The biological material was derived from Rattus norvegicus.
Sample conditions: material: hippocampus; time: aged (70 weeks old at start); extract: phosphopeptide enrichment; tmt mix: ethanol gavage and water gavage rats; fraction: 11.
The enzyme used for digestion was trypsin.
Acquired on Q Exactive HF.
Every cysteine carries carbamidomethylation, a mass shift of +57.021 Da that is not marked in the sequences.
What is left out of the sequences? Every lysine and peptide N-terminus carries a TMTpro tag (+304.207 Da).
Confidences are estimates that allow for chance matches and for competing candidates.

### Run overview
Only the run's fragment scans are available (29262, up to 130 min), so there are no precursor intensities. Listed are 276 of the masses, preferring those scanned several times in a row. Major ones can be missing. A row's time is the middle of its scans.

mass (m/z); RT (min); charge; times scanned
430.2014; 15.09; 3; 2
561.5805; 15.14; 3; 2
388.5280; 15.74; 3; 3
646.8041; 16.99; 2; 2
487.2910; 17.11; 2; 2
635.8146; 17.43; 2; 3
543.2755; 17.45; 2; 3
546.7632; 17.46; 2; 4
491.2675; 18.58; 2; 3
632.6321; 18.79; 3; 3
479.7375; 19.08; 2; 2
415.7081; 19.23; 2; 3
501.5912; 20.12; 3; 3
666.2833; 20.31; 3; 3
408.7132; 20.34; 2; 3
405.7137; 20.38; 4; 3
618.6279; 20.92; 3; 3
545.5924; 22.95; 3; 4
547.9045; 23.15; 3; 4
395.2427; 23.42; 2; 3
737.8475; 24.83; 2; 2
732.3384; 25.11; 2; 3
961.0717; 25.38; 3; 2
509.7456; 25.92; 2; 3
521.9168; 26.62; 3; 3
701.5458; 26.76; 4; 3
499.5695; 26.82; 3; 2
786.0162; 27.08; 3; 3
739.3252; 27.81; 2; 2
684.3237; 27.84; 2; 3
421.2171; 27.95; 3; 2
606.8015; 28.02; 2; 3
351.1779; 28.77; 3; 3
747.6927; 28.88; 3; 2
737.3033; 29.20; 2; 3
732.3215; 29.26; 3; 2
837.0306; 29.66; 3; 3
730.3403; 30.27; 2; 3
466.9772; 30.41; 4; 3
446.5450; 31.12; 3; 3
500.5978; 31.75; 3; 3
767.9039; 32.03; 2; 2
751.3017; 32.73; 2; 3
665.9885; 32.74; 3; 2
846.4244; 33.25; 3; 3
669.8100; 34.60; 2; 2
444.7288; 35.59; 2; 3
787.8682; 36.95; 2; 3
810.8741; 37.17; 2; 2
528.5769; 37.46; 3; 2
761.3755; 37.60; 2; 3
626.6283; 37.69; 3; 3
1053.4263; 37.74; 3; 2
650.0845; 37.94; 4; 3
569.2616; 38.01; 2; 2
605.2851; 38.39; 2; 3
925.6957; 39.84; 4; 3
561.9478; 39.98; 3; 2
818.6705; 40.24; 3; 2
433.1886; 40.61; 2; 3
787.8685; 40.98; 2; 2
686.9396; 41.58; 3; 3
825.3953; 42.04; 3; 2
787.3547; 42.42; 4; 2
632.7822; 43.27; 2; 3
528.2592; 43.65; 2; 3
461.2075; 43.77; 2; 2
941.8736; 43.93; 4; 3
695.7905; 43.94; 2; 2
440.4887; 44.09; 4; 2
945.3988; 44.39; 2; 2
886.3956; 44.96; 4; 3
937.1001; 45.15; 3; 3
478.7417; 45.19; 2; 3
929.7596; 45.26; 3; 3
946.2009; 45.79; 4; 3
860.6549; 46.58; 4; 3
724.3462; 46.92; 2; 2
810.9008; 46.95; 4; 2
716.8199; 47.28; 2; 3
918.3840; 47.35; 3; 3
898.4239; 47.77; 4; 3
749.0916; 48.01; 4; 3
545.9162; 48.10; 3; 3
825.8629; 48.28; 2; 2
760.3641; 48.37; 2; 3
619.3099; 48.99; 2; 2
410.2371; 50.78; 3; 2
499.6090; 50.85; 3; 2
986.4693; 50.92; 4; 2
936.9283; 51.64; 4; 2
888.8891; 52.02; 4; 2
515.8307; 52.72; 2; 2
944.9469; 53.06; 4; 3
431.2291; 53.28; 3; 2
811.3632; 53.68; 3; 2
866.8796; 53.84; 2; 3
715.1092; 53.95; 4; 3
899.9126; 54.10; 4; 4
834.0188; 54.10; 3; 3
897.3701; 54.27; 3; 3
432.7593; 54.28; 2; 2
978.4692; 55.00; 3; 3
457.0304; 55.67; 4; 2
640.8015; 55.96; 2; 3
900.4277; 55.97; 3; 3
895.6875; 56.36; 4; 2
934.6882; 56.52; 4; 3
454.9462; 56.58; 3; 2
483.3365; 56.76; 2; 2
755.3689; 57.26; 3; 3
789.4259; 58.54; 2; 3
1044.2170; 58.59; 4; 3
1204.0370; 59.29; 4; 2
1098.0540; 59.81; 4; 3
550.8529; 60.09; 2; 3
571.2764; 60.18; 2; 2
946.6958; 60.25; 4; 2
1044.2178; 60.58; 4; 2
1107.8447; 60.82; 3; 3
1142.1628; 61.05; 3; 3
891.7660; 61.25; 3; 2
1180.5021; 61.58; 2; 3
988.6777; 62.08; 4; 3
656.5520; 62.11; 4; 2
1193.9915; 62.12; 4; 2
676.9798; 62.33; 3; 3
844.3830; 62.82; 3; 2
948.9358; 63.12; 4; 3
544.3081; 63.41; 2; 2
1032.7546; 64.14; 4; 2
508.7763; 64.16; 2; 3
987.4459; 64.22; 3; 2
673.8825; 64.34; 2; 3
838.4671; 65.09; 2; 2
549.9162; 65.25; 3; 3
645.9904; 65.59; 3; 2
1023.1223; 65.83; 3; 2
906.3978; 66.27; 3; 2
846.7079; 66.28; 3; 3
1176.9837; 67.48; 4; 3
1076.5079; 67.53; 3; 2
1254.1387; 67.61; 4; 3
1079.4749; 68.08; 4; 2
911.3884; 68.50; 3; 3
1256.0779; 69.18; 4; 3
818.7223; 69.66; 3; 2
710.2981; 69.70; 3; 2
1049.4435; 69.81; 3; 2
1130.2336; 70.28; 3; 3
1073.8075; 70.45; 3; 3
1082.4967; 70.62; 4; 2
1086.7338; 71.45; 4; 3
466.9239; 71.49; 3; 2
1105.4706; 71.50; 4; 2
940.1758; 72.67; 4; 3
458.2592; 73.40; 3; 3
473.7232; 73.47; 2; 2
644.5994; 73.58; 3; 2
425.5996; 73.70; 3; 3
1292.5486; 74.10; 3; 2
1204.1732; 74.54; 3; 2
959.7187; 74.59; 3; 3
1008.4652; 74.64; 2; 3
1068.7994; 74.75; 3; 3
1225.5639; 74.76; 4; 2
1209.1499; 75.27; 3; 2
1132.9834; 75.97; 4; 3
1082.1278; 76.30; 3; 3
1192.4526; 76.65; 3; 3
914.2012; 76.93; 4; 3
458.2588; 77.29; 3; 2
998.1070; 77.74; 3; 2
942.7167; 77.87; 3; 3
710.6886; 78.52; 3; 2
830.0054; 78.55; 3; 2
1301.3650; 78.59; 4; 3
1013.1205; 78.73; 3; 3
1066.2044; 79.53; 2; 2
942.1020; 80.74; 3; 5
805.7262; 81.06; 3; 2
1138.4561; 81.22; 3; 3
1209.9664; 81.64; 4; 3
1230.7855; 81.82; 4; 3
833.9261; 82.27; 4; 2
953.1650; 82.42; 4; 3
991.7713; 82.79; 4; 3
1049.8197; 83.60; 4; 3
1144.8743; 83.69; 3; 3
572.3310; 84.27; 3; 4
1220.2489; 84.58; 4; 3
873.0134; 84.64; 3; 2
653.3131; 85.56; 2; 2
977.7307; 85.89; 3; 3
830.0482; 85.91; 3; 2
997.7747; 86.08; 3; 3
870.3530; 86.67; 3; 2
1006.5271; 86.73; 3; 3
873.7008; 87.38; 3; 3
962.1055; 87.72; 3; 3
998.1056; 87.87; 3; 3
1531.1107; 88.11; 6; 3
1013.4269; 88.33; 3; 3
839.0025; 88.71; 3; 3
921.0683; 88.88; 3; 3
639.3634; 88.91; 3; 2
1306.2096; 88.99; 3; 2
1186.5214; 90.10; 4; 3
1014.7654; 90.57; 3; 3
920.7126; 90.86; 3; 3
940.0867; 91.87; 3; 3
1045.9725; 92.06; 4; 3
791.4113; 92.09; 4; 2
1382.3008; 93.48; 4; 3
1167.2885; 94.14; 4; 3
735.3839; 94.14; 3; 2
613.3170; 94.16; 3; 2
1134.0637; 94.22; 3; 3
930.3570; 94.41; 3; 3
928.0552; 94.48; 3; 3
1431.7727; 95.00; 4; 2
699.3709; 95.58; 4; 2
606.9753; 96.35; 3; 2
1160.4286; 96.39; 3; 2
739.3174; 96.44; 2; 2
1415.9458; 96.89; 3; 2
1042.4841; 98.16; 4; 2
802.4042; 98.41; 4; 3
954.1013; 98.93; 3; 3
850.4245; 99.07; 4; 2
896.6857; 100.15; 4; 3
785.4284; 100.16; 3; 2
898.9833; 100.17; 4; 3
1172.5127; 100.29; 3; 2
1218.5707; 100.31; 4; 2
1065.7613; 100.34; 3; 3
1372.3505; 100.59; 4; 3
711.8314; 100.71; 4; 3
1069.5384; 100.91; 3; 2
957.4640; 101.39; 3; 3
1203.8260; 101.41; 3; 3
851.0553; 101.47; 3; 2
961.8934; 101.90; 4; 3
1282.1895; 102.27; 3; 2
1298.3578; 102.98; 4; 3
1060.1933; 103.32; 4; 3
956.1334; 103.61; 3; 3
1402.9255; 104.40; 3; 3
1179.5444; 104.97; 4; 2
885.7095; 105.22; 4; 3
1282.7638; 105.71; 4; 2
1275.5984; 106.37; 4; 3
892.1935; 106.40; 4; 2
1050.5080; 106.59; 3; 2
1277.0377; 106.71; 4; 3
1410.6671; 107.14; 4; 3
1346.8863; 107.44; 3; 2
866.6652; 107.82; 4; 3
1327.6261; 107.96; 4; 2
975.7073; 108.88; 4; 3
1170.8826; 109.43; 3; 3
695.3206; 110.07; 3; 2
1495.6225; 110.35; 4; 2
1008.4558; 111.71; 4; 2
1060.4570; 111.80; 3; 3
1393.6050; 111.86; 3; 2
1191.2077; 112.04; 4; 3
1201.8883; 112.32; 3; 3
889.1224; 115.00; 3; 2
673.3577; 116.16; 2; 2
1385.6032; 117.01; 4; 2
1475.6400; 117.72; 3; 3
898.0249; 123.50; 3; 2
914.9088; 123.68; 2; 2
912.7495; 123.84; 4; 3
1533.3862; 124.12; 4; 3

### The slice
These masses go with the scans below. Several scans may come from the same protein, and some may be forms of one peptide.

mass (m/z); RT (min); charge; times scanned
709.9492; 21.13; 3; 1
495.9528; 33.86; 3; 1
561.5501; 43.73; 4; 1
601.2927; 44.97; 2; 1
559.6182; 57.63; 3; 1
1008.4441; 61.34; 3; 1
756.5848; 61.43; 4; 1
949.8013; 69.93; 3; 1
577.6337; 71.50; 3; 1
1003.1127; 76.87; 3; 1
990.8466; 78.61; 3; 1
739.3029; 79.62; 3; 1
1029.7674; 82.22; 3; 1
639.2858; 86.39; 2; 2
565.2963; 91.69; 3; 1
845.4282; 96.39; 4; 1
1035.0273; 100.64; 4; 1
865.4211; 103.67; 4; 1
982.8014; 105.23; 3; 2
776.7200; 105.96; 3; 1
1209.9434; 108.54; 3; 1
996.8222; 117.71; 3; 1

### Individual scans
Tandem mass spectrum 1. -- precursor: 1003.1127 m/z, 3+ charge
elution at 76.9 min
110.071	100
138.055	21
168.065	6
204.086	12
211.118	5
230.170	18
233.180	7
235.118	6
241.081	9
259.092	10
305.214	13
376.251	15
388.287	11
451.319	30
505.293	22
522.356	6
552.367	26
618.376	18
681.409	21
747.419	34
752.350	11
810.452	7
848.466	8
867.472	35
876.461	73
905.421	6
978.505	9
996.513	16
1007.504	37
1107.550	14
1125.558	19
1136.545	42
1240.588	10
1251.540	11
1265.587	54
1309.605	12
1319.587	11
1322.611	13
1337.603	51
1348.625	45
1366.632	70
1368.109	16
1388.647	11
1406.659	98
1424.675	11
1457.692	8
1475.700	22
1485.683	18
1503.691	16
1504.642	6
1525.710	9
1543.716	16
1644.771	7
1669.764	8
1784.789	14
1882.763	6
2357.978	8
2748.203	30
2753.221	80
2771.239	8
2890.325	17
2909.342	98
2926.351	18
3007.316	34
Peptide: AELEEMEETHPS[Phospho]DEEGEETK, probability 99%
From: Microtubule-associated protein 1A (Map1a, P34926)
Peak labels: 110.071 -> imm(H), 235.118 -> int(HP), 241.081 -> int(EE-H2O), 259.092 -> int(EE), 305.214 -> tag ion, 376.251 -> b1, 451.319 -> y1, 505.293 -> b2, 552.367 -> y2, 618.376 -> b3, 681.409 -> y3, 747.419 -> b4, 752.350 -> b10++, 810.452 -> y4, 848.466 -> a5, 867.472 -> y5, 876.461 -> b5, 978.505 -> y6-H2O, 996.513 -> y6, 1007.504 -> b6, 1107.550 -> y7-H2O, 1125.558 -> y7, 1136.545 -> b7, 1240.588 -> y8, 1265.587 -> b8, 1309.605 -> y9-H3PO4, 1348.625 -> b9-H2O, 1366.632 -> b9, 1406.659 -> y10-H3PO4, 1475.700 -> a10, 1485.683 -> b10-H2O, 1503.691 -> b10, 1504.642 -> y10, 1543.716 -> y11-H3PO4, 1644.771 -> y12-H3PO4, 1669.764 -> b12-H3PO4, 1784.789 -> b13-H3PO4, 1882.763 -> b13, 2357.978 -> b18-H3PO4, 3007.316 -> precursor

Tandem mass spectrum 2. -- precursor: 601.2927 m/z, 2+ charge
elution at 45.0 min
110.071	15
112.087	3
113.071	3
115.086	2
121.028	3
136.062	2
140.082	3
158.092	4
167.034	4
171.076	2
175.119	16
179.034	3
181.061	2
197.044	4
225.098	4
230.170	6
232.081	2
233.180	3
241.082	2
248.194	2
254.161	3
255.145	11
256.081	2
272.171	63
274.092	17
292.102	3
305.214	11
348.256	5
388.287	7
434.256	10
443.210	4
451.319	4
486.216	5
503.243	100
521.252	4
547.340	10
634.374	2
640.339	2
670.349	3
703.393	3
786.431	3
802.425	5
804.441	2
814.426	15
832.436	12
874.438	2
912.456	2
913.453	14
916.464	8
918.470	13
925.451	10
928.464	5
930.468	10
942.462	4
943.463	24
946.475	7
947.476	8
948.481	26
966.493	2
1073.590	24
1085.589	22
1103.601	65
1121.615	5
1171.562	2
Peptide: ELSS[Phospho]EPR, probability 80%; ELS[Phospho]SEPR, probability 5%
The doubt is over which residue is modified.
From: Microtubule-associated protein 1A (Map1a, P34926)
Peak labels (top candidate): 112.087 -> imm(R-NH3), 158.092 -> y1-NH3, 175.119 -> y1, 254.161 -> y2-H2O, 255.145 -> y2-NH3, 272.171 -> y2, 305.214 -> tag ion, 434.256 -> b1, 547.340 -> b2, 634.374 -> b3, 670.349 -> y6-H3PO4, 703.393 -> b4-H3PO4, 832.436 -> b5-H3PO4

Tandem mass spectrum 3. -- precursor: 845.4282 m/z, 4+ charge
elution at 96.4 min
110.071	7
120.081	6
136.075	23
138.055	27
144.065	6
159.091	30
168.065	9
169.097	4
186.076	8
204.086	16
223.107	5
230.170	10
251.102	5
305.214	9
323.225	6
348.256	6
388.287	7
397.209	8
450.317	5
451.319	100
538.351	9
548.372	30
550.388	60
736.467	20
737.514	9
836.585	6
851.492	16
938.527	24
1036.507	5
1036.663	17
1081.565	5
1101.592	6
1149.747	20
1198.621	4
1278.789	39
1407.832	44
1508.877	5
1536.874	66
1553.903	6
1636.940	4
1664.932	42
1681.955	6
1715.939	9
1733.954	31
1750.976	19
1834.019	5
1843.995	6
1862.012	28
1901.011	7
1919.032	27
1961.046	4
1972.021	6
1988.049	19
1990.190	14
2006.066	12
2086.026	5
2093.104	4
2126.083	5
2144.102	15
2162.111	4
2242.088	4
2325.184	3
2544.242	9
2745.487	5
Peptide: KVAELEEEQS[Phospho]QGSSSYSDWVK, probability 70%; KVAELEEEQSQGS[Phospho]SSYSDWVK, probability 15%; KVAELEEEQSQGSS[Phospho]SYSDWVK, probability 5%; KVAELEEEQSQGSSS[Phospho]YSDWVK, probability 5%
The doubt is over which residue is modified.
From: Microtubule-associated protein 1A (Map1a, P34926)
Peak labels (top candidate): 136.075 -> imm(Y), 159.091 -> imm(W), 223.107 -> int(SY-CO), 251.102 -> int(SY), 305.214 -> tag ion, 451.319 -> y1, 550.388 -> y2, 736.467 -> y3, 737.514 -> b1, 836.585 -> b2, 851.492 -> y4, 938.527 -> y5, 1036.663 -> b4, 1101.592 -> y6, 1149.747 -> b5, 1278.789 -> b6, 1407.832 -> b7, 1508.877 -> a8, 1536.874 -> b8, 1636.940 -> a9, 1664.932 -> b9, 1733.954 -> b10-H3PO4, 1862.012 -> b11-H3PO4, 1919.032 -> b12-H3PO4, 2006.066 -> b13-H3PO4, 2086.026 -> b13-H2O, 2093.104 -> b14-H3PO4

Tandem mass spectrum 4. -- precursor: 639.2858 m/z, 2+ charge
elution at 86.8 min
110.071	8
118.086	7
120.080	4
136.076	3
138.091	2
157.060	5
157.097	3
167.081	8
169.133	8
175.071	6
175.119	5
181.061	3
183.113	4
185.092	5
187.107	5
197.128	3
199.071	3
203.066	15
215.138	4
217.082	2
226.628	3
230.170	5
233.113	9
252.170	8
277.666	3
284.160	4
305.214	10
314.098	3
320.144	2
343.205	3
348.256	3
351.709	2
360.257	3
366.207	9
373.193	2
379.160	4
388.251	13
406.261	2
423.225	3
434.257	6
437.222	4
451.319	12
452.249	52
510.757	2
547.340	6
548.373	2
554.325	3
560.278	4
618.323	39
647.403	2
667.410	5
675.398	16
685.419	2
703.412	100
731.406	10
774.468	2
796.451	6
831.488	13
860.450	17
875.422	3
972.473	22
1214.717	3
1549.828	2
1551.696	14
Peptide: M[Oxidation]PS[Phospho]IESDV, probability 99%
From: Glutamate receptor ionotropic, NMDA 2A (Grin2a, Q00959)
Peak labels: 118.086 -> y1, 233.113 -> y2, 305.214 -> tag ion, 320.144 -> y3, 452.249 -> b1, 618.323 -> b3-H3PO4, 731.406 -> b4-H3PO4, 860.450 -> b5-H3PO4

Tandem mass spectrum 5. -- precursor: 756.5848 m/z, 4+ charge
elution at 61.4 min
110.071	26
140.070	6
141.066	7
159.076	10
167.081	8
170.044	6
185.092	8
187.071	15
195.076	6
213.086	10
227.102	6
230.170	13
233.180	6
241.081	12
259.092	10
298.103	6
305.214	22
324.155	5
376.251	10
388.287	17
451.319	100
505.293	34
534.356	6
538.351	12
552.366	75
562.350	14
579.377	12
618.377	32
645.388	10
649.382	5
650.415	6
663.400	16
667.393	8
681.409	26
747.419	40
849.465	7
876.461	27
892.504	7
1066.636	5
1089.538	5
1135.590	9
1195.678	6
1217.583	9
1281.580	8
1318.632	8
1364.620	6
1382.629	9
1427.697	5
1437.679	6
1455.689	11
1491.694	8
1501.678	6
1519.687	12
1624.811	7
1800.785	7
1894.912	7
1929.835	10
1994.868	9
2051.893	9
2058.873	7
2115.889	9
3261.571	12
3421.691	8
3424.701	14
Against scan 1, the neutral mass is about 15.99 Da heavier. Shared peaks include that scan's b1, b2, b3, b4, b5, y1, y2 and y3. Shifted by that mass: that scan's b8 to 1281.580, b9 to 1382.629, b10 to 1519.687.
Peptide: AELEEM[Oxidation]EETHPS[Phospho]DEEGEETK, probability 95%
From: Microtubule-associated protein 1A (Map1a, P34926)
Peak labels: 110.071 -> imm(H), 159.076 -> int(EG-CO), 187.071 -> int(EG), 241.081 -> int(EE-H2O), 259.092 -> int(EE), 305.214 -> tag ion, 376.251 -> b1, 451.319 -> y1, 505.293 -> b2, 534.356 -> y2-H2O, 552.366 -> y2, 618.377 -> b3, 663.400 -> y3-H2O, 681.409 -> y3, 747.419 -> b4, 849.465 -> y5-H2O, 876.461 -> b5, 1217.583 -> b8-CH4SO, 1281.580 -> b8, 1318.632 -> b9-CH4SO, 1364.620 -> b9-H2O, 1382.629 -> b9, 1455.689 -> b10-CH4SO, 1491.694 -> a10, 1501.678 -> b10-H2O, 1519.687 -> b10, 1800.785 -> b13-H3PO4, 1929.835 -> b14-H3PO4, 2058.873 -> b15-H3PO4, 2115.889 -> b16-H3PO4

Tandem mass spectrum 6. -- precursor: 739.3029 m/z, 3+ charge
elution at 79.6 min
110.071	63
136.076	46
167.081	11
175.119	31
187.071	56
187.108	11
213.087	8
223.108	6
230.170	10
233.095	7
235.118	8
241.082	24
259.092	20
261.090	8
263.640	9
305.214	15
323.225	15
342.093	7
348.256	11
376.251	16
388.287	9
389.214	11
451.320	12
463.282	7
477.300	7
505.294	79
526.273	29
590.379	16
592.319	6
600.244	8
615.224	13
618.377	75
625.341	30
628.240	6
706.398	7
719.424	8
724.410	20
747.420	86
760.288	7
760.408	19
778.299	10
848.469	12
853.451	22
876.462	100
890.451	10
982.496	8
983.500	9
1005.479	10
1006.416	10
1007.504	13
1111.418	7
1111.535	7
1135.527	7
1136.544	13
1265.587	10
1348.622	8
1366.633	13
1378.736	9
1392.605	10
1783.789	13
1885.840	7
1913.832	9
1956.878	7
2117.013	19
Against scan 1, the neutral mass is about 791.43 Da lighter. Shared peaks include scan 1's b2, b3, b4, b5, b6, b7, b8 and b9.
Peptide: AELEEMEETHPS[Phospho]DEEG, probability 98%
From: Microtubule-associated protein 1A (Map1a, P34926)
Peak labels: 110.071 -> imm(H), 187.071 -> y2-H2O, 233.095 -> int(EM-CO), 235.118 -> int(HP), 241.082 -> int(EE-H2O), 259.092 -> int(EE), 261.090 -> int(EM), 305.214 -> tag ion, 348.256 -> a1, 376.251 -> b1, 477.300 -> a2, 505.294 -> b2, 590.379 -> a3, 615.224 -> y6-H3PO4, 618.377 -> b3, 719.424 -> a4, 747.420 -> b4, 848.469 -> a5, 876.462 -> b5, 1006.416 -> b14++, 1007.504 -> b6, 1111.418 -> y10-H3PO4, 1136.544 -> b7, 1265.587 -> b8, 1348.622 -> b9-H2O, 1366.633 -> b9, 1913.832 -> b14-H3PO4

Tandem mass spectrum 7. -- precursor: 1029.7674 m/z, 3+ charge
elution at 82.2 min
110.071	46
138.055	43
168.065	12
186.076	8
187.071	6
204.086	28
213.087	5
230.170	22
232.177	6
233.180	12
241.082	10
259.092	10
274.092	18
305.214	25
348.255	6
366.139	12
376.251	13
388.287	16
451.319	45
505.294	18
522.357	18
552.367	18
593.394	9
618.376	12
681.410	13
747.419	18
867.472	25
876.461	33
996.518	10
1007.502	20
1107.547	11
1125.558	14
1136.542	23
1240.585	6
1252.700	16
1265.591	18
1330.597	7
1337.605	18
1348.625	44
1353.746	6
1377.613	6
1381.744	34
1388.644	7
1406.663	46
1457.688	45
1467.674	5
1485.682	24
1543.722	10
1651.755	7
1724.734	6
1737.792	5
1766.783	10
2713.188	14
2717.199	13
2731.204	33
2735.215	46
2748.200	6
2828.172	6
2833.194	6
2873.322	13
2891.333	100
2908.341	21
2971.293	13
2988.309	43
Against scan 1, the neutral mass is about 79.96 Da heavier. Shared peaks include that scan's b8, y1, y2, y3, y5, y6, y7 and y8.
Peptide: AELEEMEET[Phospho]HPS[Phospho]DEEGEETK, probability 99%
From: Microtubule-associated protein 1A (Map1a, P34926)
Peak labels: 110.071 -> imm(H), 305.214 -> tag ion, 348.255 -> a1, 376.251 -> b1, 451.319 -> y1, 505.294 -> b2, 552.367 -> y2, 618.376 -> b3, 681.410 -> y3, 747.419 -> b4, 867.472 -> y5, 876.461 -> b5, 996.518 -> y6, 1007.502 -> b6, 1107.547 -> y7-H2O, 1125.558 -> y7, 1136.542 -> b7, 1240.585 -> y8, 1265.591 -> b8, 1348.625 -> b9-H3PO4, 1406.663 -> y10-H3PO4, 1485.682 -> b10-H3PO4, 1543.722 -> y11-H3PO4, 1724.734 -> y12-H3PO4

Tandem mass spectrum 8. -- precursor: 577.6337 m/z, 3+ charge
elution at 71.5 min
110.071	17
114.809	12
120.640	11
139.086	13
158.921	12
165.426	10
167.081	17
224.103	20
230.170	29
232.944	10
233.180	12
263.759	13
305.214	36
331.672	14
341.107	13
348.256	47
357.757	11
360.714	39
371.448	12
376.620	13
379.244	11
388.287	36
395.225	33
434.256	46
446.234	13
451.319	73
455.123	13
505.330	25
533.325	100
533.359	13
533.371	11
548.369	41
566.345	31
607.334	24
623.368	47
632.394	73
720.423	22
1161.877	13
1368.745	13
Peptide: EVVPDS[Phospho]PGDK, probability 99%
From: Microtubule-associated protein 1A (Map1a, P34926)
Peak labels: 305.214 -> tag ion, 360.714 -> y4++, 395.225 -> y5-H3PO4++, 434.256 -> b1, 451.319 -> y1, 505.330 -> a2, 533.325 -> b2, 566.345 -> y2, 623.368 -> y3, 632.394 -> b3, 720.423 -> y4

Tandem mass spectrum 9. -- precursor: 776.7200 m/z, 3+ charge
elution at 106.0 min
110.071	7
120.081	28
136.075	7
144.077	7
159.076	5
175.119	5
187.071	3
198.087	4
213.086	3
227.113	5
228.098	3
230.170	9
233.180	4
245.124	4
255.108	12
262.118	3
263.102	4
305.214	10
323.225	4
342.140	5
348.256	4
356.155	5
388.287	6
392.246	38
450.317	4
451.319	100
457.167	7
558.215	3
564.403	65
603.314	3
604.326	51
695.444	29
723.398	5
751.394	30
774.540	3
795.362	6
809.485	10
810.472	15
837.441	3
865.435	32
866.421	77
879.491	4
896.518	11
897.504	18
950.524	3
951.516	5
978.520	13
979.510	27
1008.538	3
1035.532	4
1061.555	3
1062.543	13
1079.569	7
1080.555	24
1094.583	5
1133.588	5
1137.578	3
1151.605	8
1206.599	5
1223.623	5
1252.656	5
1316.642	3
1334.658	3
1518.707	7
Peptide: SPDFNLTGSQS[Phospho]N[Deamidated]MLK, probability 85%
From: Glutamate receptor ionotropic, NMDA 2A (Grin2a, Q00959)
Peak labels: 120.081 -> imm(F), 159.076 -> int(TG), 213.086 -> int(PD), 262.118 -> int(FN), 263.102 -> int(DF), 305.214 -> tag ion, 392.246 -> b1, 451.319 -> y1, 564.403 -> y2, 604.326 -> b3, 695.444 -> y3, 723.398 -> a4, 751.394 -> b4, 810.472 -> y4, 837.441 -> a5, 865.435 -> b5, 879.491 -> y5-H3PO4, 950.524 -> a6, 978.520 -> b6, 1061.555 -> b7-H2O, 1062.543 -> b7-NH3, 1079.569 -> b7, 1094.583 -> y7-H3PO4, 1151.605 -> y8-H3PO4, 1206.599 -> b9-NH3, 1223.623 -> b9, 1252.656 -> y9-H3PO4, 1334.658 -> b10-NH3

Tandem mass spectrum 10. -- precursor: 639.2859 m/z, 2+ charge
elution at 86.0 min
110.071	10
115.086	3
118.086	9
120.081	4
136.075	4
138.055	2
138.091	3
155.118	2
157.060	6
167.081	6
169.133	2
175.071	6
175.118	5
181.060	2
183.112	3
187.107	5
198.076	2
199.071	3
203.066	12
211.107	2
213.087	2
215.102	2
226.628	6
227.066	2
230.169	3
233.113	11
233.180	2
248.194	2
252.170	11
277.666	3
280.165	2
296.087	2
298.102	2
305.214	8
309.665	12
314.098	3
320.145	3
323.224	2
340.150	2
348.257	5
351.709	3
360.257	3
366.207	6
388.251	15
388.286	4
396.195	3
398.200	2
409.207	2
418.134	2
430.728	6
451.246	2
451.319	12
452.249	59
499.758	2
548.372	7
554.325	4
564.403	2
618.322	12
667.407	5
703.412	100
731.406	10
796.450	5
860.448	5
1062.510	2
The same precursor as scan 4. Shared peaks include that scan's b1, y1, y2 and y3.
Peptide: M[Oxidation]PS[Phospho]IESDV, probability 98%
From: Glutamate receptor ionotropic, NMDA 2A (Grin2a, Q00959)
Peak labels: 118.086 -> y1, 215.102 -> y2-H2O, 233.113 -> y2, 305.214 -> tag ion, 320.145 -> y3, 452.249 -> b1, 618.322 -> b3-H3PO4, 731.406 -> b4-H3PO4, 860.448 -> b5-H3PO4, 1062.510 -> b7-H3PO4

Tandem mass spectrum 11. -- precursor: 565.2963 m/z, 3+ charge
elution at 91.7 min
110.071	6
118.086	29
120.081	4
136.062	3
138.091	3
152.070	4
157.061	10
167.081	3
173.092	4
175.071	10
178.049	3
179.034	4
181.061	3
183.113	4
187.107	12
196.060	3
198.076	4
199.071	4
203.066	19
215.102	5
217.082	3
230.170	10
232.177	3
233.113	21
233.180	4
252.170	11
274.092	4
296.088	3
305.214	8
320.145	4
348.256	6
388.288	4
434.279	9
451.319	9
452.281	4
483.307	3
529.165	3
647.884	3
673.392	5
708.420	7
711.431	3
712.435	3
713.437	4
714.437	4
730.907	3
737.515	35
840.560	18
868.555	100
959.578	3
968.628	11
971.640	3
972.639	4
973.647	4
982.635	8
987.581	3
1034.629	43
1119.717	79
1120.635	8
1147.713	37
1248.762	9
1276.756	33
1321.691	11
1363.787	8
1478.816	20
Compared with scan 10, the neutral mass is about 416.31 Da heavier. The peaks in common include scan 10's y1, y2 and y3. Moved by the same mass: that scan's b1 to 868.555 (b2 here).
Peptide: KMPS[Phospho]IESDV, probability 98%
From: Glutamate receptor ionotropic, NMDA 2A (Grin2a, Q00959)
Peak labels: 118.086 -> y1, 175.071 -> int(SD-CO), 199.071 -> int(ES-H2O), 203.066 -> int(SD), 215.102 -> y2-H2O, 217.082 -> int(ES), 233.113 -> y2, 305.214 -> tag ion, 320.145 -> y3, 483.307 -> b3++, 737.515 -> b1, 840.560 -> a2, 868.555 -> b2, 1034.629 -> b4-H3PO4, 1147.713 -> b5-H3PO4, 1276.756 -> b6-H3PO4, 1363.787 -> b7-H3PO4, 1478.816 -> b8-H3PO4

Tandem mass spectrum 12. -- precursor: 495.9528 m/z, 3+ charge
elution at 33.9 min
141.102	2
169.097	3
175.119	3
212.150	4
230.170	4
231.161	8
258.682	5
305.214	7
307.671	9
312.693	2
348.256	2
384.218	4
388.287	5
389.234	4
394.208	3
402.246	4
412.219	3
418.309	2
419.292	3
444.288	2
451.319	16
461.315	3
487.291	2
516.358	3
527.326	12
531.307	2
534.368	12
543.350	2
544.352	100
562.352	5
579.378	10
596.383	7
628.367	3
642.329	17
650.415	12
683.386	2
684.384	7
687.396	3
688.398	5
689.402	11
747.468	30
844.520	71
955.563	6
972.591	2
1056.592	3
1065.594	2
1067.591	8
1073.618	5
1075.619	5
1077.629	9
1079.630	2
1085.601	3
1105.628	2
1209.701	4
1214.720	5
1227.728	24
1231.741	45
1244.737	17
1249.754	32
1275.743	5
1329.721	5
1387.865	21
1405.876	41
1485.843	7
Peptide: RT[Phospho]PPAQK, probability 99%
From: Microtubule-associated protein 1A (Map1a, P34926)
Peak labels: 141.102 -> int(PA-CO), 169.097 -> int(PA), 231.161 -> b1++, 305.214 -> tag ion, 394.208 -> int(PPAQ), 451.319 -> y1, 461.315 -> b1, 544.352 -> b2-H3PO4, 562.352 -> y2-NH3, 579.378 -> y2, 642.329 -> b2, 650.415 -> y3, 747.468 -> y4, 844.520 -> y5, 1485.843 -> precursor

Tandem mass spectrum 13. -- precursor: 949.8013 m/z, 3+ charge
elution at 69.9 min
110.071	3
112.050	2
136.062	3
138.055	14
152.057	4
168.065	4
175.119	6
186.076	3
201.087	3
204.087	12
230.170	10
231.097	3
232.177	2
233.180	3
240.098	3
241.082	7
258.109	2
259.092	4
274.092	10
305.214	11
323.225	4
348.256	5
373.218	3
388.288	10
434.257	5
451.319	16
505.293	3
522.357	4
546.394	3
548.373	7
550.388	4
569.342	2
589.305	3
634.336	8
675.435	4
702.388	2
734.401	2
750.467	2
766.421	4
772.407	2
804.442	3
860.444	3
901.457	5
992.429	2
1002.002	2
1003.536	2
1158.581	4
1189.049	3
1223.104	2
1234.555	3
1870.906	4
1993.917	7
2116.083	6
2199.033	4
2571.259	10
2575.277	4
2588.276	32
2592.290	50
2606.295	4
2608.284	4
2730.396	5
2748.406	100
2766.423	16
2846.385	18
Peptide: EAELGPENTAAREES[Phospho]EAEVK, probability 90%
From: Microtubule-associated protein 1A (Map1a, P34926)
Peak labels: 305.214 -> tag ion, 434.257 -> b1, 451.319 -> y1, 505.293 -> b2, 550.388 -> y2, 634.336 -> b3, 750.467 -> y4, 772.407 -> b12++, 804.442 -> b5, 860.444 -> y13-H3PO4++, 1002.002 -> y16-H3PO4++, 1158.581 -> y19-H3PO4++, 1870.906 -> b15-H3PO4, 2116.083 -> y17-H3PO4

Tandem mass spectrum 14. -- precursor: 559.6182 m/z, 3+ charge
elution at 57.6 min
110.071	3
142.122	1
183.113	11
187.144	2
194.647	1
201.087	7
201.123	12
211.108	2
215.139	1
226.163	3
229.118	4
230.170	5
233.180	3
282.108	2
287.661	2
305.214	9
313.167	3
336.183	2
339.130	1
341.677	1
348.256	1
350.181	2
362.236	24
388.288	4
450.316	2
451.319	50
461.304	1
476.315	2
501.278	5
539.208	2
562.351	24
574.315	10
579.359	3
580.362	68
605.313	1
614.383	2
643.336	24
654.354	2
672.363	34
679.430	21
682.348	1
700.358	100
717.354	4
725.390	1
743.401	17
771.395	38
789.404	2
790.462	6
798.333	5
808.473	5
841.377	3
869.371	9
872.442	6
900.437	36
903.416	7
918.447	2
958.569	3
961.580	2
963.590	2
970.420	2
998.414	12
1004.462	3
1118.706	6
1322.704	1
Peptide: GPDS[Phospho]GAEVEK, probability 99%
From: Microtubule-associated protein 1A (Map1a, P34926)
Peak labels: 201.087 -> int(AE), 201.123 -> int(EV-CO), 211.108 -> int(EV-H2O), 226.163 -> y1++, 229.118 -> int(EV), 305.214 -> tag ion, 362.236 -> b1, 451.319 -> y1, 562.351 -> y2-H2O, 574.315 -> b3, 580.362 -> y2, 643.336 -> b4-H3PO4, 679.430 -> y3, 700.358 -> b5-H3PO4, 771.395 -> b6-H3PO4, 790.462 -> y4-H2O, 798.333 -> b5, 808.473 -> y4, 841.377 -> a6, 869.371 -> b6, 900.437 -> b7-H3PO4, 970.420 -> a7, 998.414 -> b7

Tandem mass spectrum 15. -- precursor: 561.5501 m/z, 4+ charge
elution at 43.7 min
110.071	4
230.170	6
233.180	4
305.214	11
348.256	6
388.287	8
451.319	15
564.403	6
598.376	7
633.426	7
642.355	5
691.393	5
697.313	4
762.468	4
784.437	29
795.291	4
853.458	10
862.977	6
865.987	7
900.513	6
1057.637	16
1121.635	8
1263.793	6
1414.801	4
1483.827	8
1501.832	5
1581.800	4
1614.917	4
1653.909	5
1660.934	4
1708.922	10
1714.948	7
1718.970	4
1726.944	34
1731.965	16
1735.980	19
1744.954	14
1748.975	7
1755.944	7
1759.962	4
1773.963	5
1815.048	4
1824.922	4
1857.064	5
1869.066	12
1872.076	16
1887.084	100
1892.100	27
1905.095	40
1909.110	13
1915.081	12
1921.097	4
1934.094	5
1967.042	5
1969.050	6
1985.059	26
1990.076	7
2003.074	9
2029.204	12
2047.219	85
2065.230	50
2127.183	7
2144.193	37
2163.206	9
Peptide: HRADS[Phospho]KES[Phospho]LK, probability 90%
From: Microtubule-associated protein 1A (Map1a, P34926)
Peak labels: 110.071 -> imm(H), 305.214 -> tag ion, 451.319 -> y1, 564.403 -> y2, 598.376 -> b2, 633.426 -> y3-H3PO4, 762.468 -> y4-H3PO4, 784.437 -> b4, 853.458 -> b5-H3PO4, 1414.801 -> b7-H3PO4, 1581.800 -> b8-H3PO4

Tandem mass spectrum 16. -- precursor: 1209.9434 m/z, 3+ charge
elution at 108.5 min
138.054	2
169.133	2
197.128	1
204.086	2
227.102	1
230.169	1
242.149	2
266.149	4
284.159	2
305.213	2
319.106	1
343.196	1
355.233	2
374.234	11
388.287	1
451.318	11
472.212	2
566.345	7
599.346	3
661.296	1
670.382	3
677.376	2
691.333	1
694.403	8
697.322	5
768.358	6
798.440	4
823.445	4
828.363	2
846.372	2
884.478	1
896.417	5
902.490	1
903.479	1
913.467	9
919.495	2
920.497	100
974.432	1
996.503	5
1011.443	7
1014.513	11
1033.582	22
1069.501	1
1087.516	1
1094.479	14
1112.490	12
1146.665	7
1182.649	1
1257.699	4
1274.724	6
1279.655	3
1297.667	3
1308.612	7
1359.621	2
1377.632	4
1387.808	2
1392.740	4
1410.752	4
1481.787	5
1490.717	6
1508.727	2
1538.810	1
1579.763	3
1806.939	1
Peptide: S[Phospho]PQAQDTPVSIAGGQTGCTIQLLPEQDK, probability 99%
From: a variant or close relative of Microtubule-associated protein 1A (Map1a, P34926)
Peak labels: 169.133 -> int(PV-CO), 197.128 -> int(PV), 227.102 -> int(PE), 242.149 -> int(IQ), 266.149 -> int(PVS-H2O), 284.159 -> int(PVS), 305.213 -> tag ion, 319.106 -> int(TGC), 343.196 -> int(TIQ), 355.233 -> int(IQL), 451.318 -> y1, 472.212 -> b1, 566.345 -> y2, 599.346 -> b3-H3PO4, 670.382 -> b4-H3PO4, 677.376 -> y3-NH3, 694.403 -> y3, 697.322 -> b3, 768.358 -> b4, 798.440 -> b5-H3PO4, 823.445 -> y4, 896.417 -> b5, 902.490 -> y5-H2O, 903.479 -> y5-NH3, 913.467 -> b6-H3PO4, 920.497 -> y5, 1011.443 -> b6, 1014.513 -> b7-H3PO4, 1033.582 -> y6, 1094.479 -> b7-H2O, 1112.490 -> b7, 1146.665 -> y7, 1257.699 -> y8-NH3, 1274.724 -> y8, 1297.667 -> b10-H3PO4, 1308.612 -> b9, 1377.632 -> b10-H2O, 1387.808 -> y9, 1410.752 -> b11-H3PO4, 1481.787 -> b12-H3PO4, 1490.717 -> b11-H2O, 1508.727 -> b11, 1538.810 -> b13-H3PO4, 1579.763 -> b12, 1806.939 -> y13

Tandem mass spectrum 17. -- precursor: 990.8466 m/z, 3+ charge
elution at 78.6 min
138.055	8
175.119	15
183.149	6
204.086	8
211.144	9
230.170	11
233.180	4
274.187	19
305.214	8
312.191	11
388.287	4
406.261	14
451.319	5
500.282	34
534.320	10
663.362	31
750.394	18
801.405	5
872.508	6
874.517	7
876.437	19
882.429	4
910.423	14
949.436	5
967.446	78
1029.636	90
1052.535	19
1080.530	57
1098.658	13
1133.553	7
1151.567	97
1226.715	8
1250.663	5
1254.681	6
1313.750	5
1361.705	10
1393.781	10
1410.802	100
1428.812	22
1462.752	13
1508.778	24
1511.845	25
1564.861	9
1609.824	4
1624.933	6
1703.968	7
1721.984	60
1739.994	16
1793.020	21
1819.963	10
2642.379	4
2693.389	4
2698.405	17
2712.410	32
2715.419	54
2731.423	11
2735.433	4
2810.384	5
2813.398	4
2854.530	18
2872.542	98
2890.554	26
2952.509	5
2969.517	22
Peptide: TQESCGIAPLTPSQS[Phospho]PKPEVR, probability 99%
From: Heat shock protein family A (Hsp70) member 12B (Hspa12b, A0A8I5Y935)
Peak labels: 175.119 -> y1, 183.149 -> int(PL-CO), 211.144 -> int(PL), 274.187 -> y2, 305.214 -> tag ion, 312.191 -> int(PLT), 406.261 -> b1, 500.282 -> y4, 534.320 -> b2, 663.362 -> b3, 750.394 -> b4, 882.429 -> a5, 910.423 -> b5, 949.436 -> b6-H2O, 967.446 -> b6, 1029.636 -> y6, 1052.535 -> a7, 1080.530 -> b7, 1098.658 -> y7-H3PO4, 1133.553 -> b8-H2O, 1151.567 -> b8, 1226.715 -> y8-H3PO4, 1313.750 -> y9-H3PO4, 1361.705 -> b10, 1410.802 -> y10-H3PO4, 1462.752 -> b11, 1508.778 -> y10, 1511.845 -> y11-H3PO4, 1609.824 -> y11, 1624.933 -> y12-H3PO4, 1721.984 -> y13-H3PO4, 1793.020 -> y14-H3PO4, 1819.963 -> y13

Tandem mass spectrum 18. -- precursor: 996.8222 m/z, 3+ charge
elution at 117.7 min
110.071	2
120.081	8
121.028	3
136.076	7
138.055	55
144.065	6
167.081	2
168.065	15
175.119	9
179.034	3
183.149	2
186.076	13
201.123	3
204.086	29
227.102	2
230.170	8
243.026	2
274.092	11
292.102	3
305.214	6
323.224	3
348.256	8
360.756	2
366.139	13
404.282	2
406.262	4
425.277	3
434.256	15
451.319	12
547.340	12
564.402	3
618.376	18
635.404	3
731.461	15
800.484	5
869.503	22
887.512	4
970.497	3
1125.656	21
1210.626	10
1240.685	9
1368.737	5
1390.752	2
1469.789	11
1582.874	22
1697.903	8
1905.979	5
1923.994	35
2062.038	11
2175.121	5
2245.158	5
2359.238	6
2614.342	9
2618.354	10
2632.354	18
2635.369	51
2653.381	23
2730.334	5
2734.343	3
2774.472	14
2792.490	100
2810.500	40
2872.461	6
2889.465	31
Peptide: ELALS[Phospho]S[Phospho]PEDLTQDFEELKR, probability 99%
From: Microtubule-associated protein 1A (Map1a, P34926)
Peak labels: 120.081 -> imm(F), 175.119 -> y1, 305.214 -> tag ion, 360.756 -> y3++, 406.262 -> a1, 425.277 -> y4++, 434.256 -> b1, 547.340 -> b2, 618.376 -> b3, 731.461 -> b4, 800.484 -> b5-H3PO4, 1125.656 -> y6, 1240.685 -> y7, 1368.737 -> y8, 1469.789 -> y9, 1582.874 -> y10, 1697.903 -> y11, 1905.979 -> y13-H2O, 1923.994 -> y13

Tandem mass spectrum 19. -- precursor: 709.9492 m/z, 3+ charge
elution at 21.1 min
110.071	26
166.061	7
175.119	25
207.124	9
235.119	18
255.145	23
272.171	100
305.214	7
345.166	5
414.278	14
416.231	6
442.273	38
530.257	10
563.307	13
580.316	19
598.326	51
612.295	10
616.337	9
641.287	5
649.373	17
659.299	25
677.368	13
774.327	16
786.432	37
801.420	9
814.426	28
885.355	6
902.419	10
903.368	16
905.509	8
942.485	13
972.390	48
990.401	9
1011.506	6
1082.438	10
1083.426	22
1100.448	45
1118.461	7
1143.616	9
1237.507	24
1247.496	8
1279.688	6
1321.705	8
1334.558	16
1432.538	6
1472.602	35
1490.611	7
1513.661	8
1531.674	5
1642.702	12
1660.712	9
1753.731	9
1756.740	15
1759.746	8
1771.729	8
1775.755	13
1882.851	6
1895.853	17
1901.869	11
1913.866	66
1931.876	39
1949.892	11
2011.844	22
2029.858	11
Peptide: HSS[Phospho]PHQS[Phospho]EDEEEPR, probability 85%; HS[Phospho]SPHQS[Phospho]EDEEEPR, probability 10%
The doubt is over which residue is modified.
From: Glycogen [starch] synthase, muscle (Gys1, A2RRU1)
Peak labels (top candidate): 110.071 -> imm(H), 175.119 -> y1, 207.124 -> int(PH-CO), 235.119 -> int(PH), 255.145 -> y2-NH3, 272.171 -> y2, 305.214 -> tag ion, 414.278 -> a1, 442.273 -> b1, 530.257 -> y4, 598.326 -> b3-H3PO4, 641.287 -> y5-H2O, 659.299 -> y5, 774.327 -> y6, 885.355 -> y7-H2O, 903.368 -> y7, 972.390 -> y8-H3PO4, 1100.448 -> y9-H3PO4, 1237.507 -> y10-H3PO4, 1334.558 -> y11-H3PO4, 1432.538 -> y11

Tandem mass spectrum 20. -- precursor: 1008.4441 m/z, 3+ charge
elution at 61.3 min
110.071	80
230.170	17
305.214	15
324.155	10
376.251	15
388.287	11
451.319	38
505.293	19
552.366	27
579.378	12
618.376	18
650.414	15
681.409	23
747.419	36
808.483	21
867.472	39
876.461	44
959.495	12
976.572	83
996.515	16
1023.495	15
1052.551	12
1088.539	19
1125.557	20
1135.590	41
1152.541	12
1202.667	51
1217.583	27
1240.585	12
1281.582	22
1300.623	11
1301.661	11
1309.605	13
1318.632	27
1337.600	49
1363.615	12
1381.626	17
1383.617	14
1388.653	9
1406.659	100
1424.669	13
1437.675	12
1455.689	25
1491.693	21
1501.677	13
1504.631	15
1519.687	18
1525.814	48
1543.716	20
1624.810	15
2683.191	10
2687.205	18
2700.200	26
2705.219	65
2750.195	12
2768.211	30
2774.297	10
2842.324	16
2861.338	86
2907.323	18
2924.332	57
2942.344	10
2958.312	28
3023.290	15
Same neutral mass as scan 5, at another charge and at about the same time. Recurring here: that scan's b3, b4, b5, b8, b10, y1, y2 and y3.
Peptide: AELEEM[Oxidation]EETHPS[Phospho]DEEGEETK, probability 99%
From: Microtubule-associated protein 1A (Map1a, P34926)
Peak labels: 110.071 -> imm(H), 305.214 -> tag ion, 376.251 -> b1, 451.319 -> y1, 505.293 -> b2, 552.366 -> y2, 618.376 -> b3, 681.409 -> y3, 747.419 -> b4, 867.472 -> y5, 876.461 -> b5, 959.495 -> b6-CH4SO, 996.515 -> y6, 1023.495 -> b6, 1088.539 -> b7-CH4SO, 1125.557 -> y7, 1152.541 -> b7, 1217.583 -> b8-CH4SO, 1240.585 -> y8, 1281.582 -> b8, 1309.605 -> y9-H3PO4, 1318.632 -> b9-CH4SO, 1406.659 -> y10-H3PO4, 1455.689 -> b10-CH4SO, 1491.693 -> a10, 1501.677 -> b10-H2O, 1504.631 -> y10, 1519.687 -> b10, 1543.716 -> y11-H3PO4

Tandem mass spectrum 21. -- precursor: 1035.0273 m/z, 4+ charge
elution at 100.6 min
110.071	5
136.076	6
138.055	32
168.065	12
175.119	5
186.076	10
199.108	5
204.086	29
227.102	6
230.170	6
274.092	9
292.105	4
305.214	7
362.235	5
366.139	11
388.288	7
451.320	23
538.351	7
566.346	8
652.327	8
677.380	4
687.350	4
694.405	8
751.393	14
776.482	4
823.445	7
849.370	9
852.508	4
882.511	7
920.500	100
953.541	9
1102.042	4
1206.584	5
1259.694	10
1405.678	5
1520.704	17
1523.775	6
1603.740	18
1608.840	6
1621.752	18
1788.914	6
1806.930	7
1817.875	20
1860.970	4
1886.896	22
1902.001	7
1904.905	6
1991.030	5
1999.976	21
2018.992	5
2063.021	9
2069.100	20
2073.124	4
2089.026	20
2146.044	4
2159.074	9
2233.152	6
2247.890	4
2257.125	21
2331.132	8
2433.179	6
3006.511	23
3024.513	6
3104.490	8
Relative to scan 16, this peptide measures about 509.27 Da heavier. The peaks in common include scan 16's y1, y2, y3, y4 and y5. Shifted by that mass: that scan's b3 to 1206.584 (b8 here), b5 to 1405.678 (b10 here), b6 to 1520.704 (b11 here), b7 to 1621.752 (b12 here), b9 to 1817.875 (b14 here).
Peptide: GPPT[Phospho]RSPQ[Deamidated]AQDTPVSIAGGQTGCTIQLLPEQDK, probability 75%; GPPT[Phospho]RSPQAQ[Deamidated]DTPVSIAGGQTGCTIQLLPEQDK, probability 15%
From: a variant or close relative of Microtubule-associated protein 1A (Map1a, P34926)
Peak labels (top candidate): 199.108 -> int(TP), 227.102 -> int(PQ[Deamidated]), 305.214 -> tag ion, 362.235 -> b1, 451.320 -> y1, 566.346 -> y2, 677.380 -> y3-NH3, 694.405 -> y3, 823.445 -> y4, 882.511 -> b6-H3PO4, 920.500 -> y5, 1102.042 -> b19++, 1206.584 -> b8, 1405.678 -> b10, 1520.704 -> b11, 1523.775 -> b12-H3PO4, 1603.740 -> b12-H2O, 1608.840 -> b29-H3PO4++, 1621.752 -> b12, 1817.875 -> b14, 1886.896 -> b15-H2O, 1904.905 -> b15, 1999.976 -> b16-H2O, 2089.026 -> b17, 2146.044 -> b18, 2331.132 -> b20, 3006.511 -> b27-H3PO4, 3104.490 -> b27

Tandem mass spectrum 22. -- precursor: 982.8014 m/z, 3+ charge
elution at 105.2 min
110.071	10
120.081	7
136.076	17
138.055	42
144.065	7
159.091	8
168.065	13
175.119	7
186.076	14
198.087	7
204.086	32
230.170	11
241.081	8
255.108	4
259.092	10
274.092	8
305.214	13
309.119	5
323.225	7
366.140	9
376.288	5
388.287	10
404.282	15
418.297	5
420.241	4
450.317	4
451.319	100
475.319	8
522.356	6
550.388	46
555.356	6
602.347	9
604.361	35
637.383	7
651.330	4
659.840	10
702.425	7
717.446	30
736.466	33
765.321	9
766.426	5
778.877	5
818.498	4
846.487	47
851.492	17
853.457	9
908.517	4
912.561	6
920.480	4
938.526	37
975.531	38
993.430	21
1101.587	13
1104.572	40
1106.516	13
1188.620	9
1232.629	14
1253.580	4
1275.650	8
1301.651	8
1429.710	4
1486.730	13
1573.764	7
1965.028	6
Peptide: VAELEEEQS[Phospho]QGSSSYSDWVK, probability 95%
From: Microtubule-associated protein 1A (Map1a, P34926)
Peak labels: 136.076 -> imm(Y), 159.091 -> imm(W), 241.081 -> int(EE-H2O), 259.092 -> int(EE), 305.214 -> tag ion, 376.288 -> a1, 404.282 -> b1, 451.319 -> y1, 475.319 -> b2, 550.388 -> y2, 604.361 -> b3, 717.446 -> b4, 736.466 -> y3, 818.498 -> a5, 846.487 -> b5, 851.492 -> y4, 938.526 -> y5, 975.531 -> b6, 1101.587 -> y6, 1104.572 -> b7, 1188.620 -> y7, 1232.629 -> b8, 1275.650 -> y8, 1301.651 -> b9-H3PO4, 1429.710 -> b10-H3PO4, 1486.730 -> b11-H3PO4, 1573.764 -> b12-H3PO4

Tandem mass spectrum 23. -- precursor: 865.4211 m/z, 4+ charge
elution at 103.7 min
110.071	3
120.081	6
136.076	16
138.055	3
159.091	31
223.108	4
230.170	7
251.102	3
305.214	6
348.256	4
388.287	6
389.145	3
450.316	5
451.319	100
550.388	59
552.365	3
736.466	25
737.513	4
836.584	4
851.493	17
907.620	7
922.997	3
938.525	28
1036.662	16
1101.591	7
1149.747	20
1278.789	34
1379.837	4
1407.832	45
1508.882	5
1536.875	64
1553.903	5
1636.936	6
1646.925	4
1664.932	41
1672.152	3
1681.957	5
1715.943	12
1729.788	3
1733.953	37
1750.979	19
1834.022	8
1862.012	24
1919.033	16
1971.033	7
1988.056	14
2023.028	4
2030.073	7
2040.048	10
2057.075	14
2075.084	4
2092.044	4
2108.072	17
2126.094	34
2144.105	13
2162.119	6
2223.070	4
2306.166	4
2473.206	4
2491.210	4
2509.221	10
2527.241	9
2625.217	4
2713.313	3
Peptide: KVAELEEEQS[Phospho]QGSS[Phospho]SYSDWVK, probability 15%; KVAELEEEQSQGS[Phospho]S[Phospho]SYSDWVK, probability 15%; KVAELEEEQS[Phospho]QGS[Phospho]SSYSDWVK, probability 15%; KVAELEEEQSQGSS[Phospho]S[Phospho]YSDWVK, probability 15%
The doubt is over which residue is modified.
From: Microtubule-associated protein 1A (Map1a, P34926), if the peptide is right
Peak labels (top candidate): 136.076 -> imm(Y), 159.091 -> imm(W), 223.108 -> int(SY-CO), 251.102 -> int(SY), 305.214 -> tag ion, 389.145 -> int(SDW), 451.319 -> y1, 550.388 -> y2, 736.466 -> y3, 737.513 -> b1, 836.584 -> b2, 851.493 -> y4, 907.620 -> b3, 938.525 -> y5, 1036.662 -> b4, 1101.591 -> y6, 1149.747 -> b5, 1278.789 -> b6, 1379.837 -> a7, 1407.832 -> b7, 1508.882 -> a8, 1536.875 -> b8, 1636.936 -> a9, 1646.925 -> b9-H2O, 1664.932 -> b9, 1733.953 -> b10-H3PO4, 1862.012 -> b11-H3PO4, 1919.033 -> b12-H3PO4, 2625.217 -> b18-H3PO4

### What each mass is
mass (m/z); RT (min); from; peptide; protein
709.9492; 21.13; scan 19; HSS[Phospho]PHQS[Phospho]EDEEEPR (site uncertain); Gys1
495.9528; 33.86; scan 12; RT[Phospho]PPAQK; Map1a
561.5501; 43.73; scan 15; HRADS[Phospho]KES[Phospho]LK; Map1a
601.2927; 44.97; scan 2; ELSS[Phospho]EPR (site uncertain); Map1a
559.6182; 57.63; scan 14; GPDS[Phospho]GAEVEK; Map1a
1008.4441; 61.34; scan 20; AELEEM[Oxidation]EETHPS[Phospho]DEEGEETK; Map1a
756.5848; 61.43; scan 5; AELEEM[Oxidation]EETHPS[Phospho]DEEGEETK; Map1a
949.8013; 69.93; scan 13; EAELGPENTAAREES[Phospho]EAEVK; Map1a
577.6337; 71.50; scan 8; EVVPDS[Phospho]PGDK; Map1a
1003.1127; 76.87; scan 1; AELEEMEETHPS[Phospho]DEEGEETK; Map1a
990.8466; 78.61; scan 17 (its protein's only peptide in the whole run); TQESCGIAPLTPSQS[Phospho]PKPEVR; Hspa12b (rests on one peptide)
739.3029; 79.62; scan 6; AELEEMEETHPS[Phospho]DEEG; Map1a
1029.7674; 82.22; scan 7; AELEEMEET[Phospho]HPS[Phospho]DEEGEETK; Map1a
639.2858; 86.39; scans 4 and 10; M[Oxidation]PS[Phospho]IESDV; Grin2a
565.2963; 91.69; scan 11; KMPS[Phospho]IESDV; Grin2a
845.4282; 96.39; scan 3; KVAELEEEQS[Phospho]QGSSSYSDWVK (site uncertain); Map1a
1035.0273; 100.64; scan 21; GPPT[Phospho]RSPQ[Deamidated]AQDTPVSIAGGQTGCTIQLLPEQDK (uncertain); a variant or close relative of Map1a
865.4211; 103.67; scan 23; KVAELEEEQS[Phospho]QGSS[Phospho]SYSDWVK (only a guess); Map1a, if the peptide is right
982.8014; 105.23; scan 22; VAELEEEQS[Phospho]QGSSSYSDWVK; Map1a
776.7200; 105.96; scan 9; SPDFNLTGSQS[Phospho]N[Deamidated]MLK; Grin2a
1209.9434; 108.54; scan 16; S[Phospho]PQAQDTPVSIAGGQTGCTIQLLPEQDK; a variant or close relative of Map1a
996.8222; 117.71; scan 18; ELALS[Phospho]S[Phospho]PEDLTQDFEELKR; Map1a

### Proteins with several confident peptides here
- Scans 1, 2, 3, 5, 6, 7, 8, 12, 13, 14, 15, 16, 18, 20, 21 and 22: 13 peptides of Microtubule-associated protein 1A (Map1a, P34926) or of its close relatives. Scan 23 may belong here too.
- Scans 4, 9, 10 and 11: 3 peptides of Glutamate receptor ionotropic, NMDA 2A (Grin2a, Q00959). These scans cover residues 882-896 and 1456-1464 of its 1464 residues.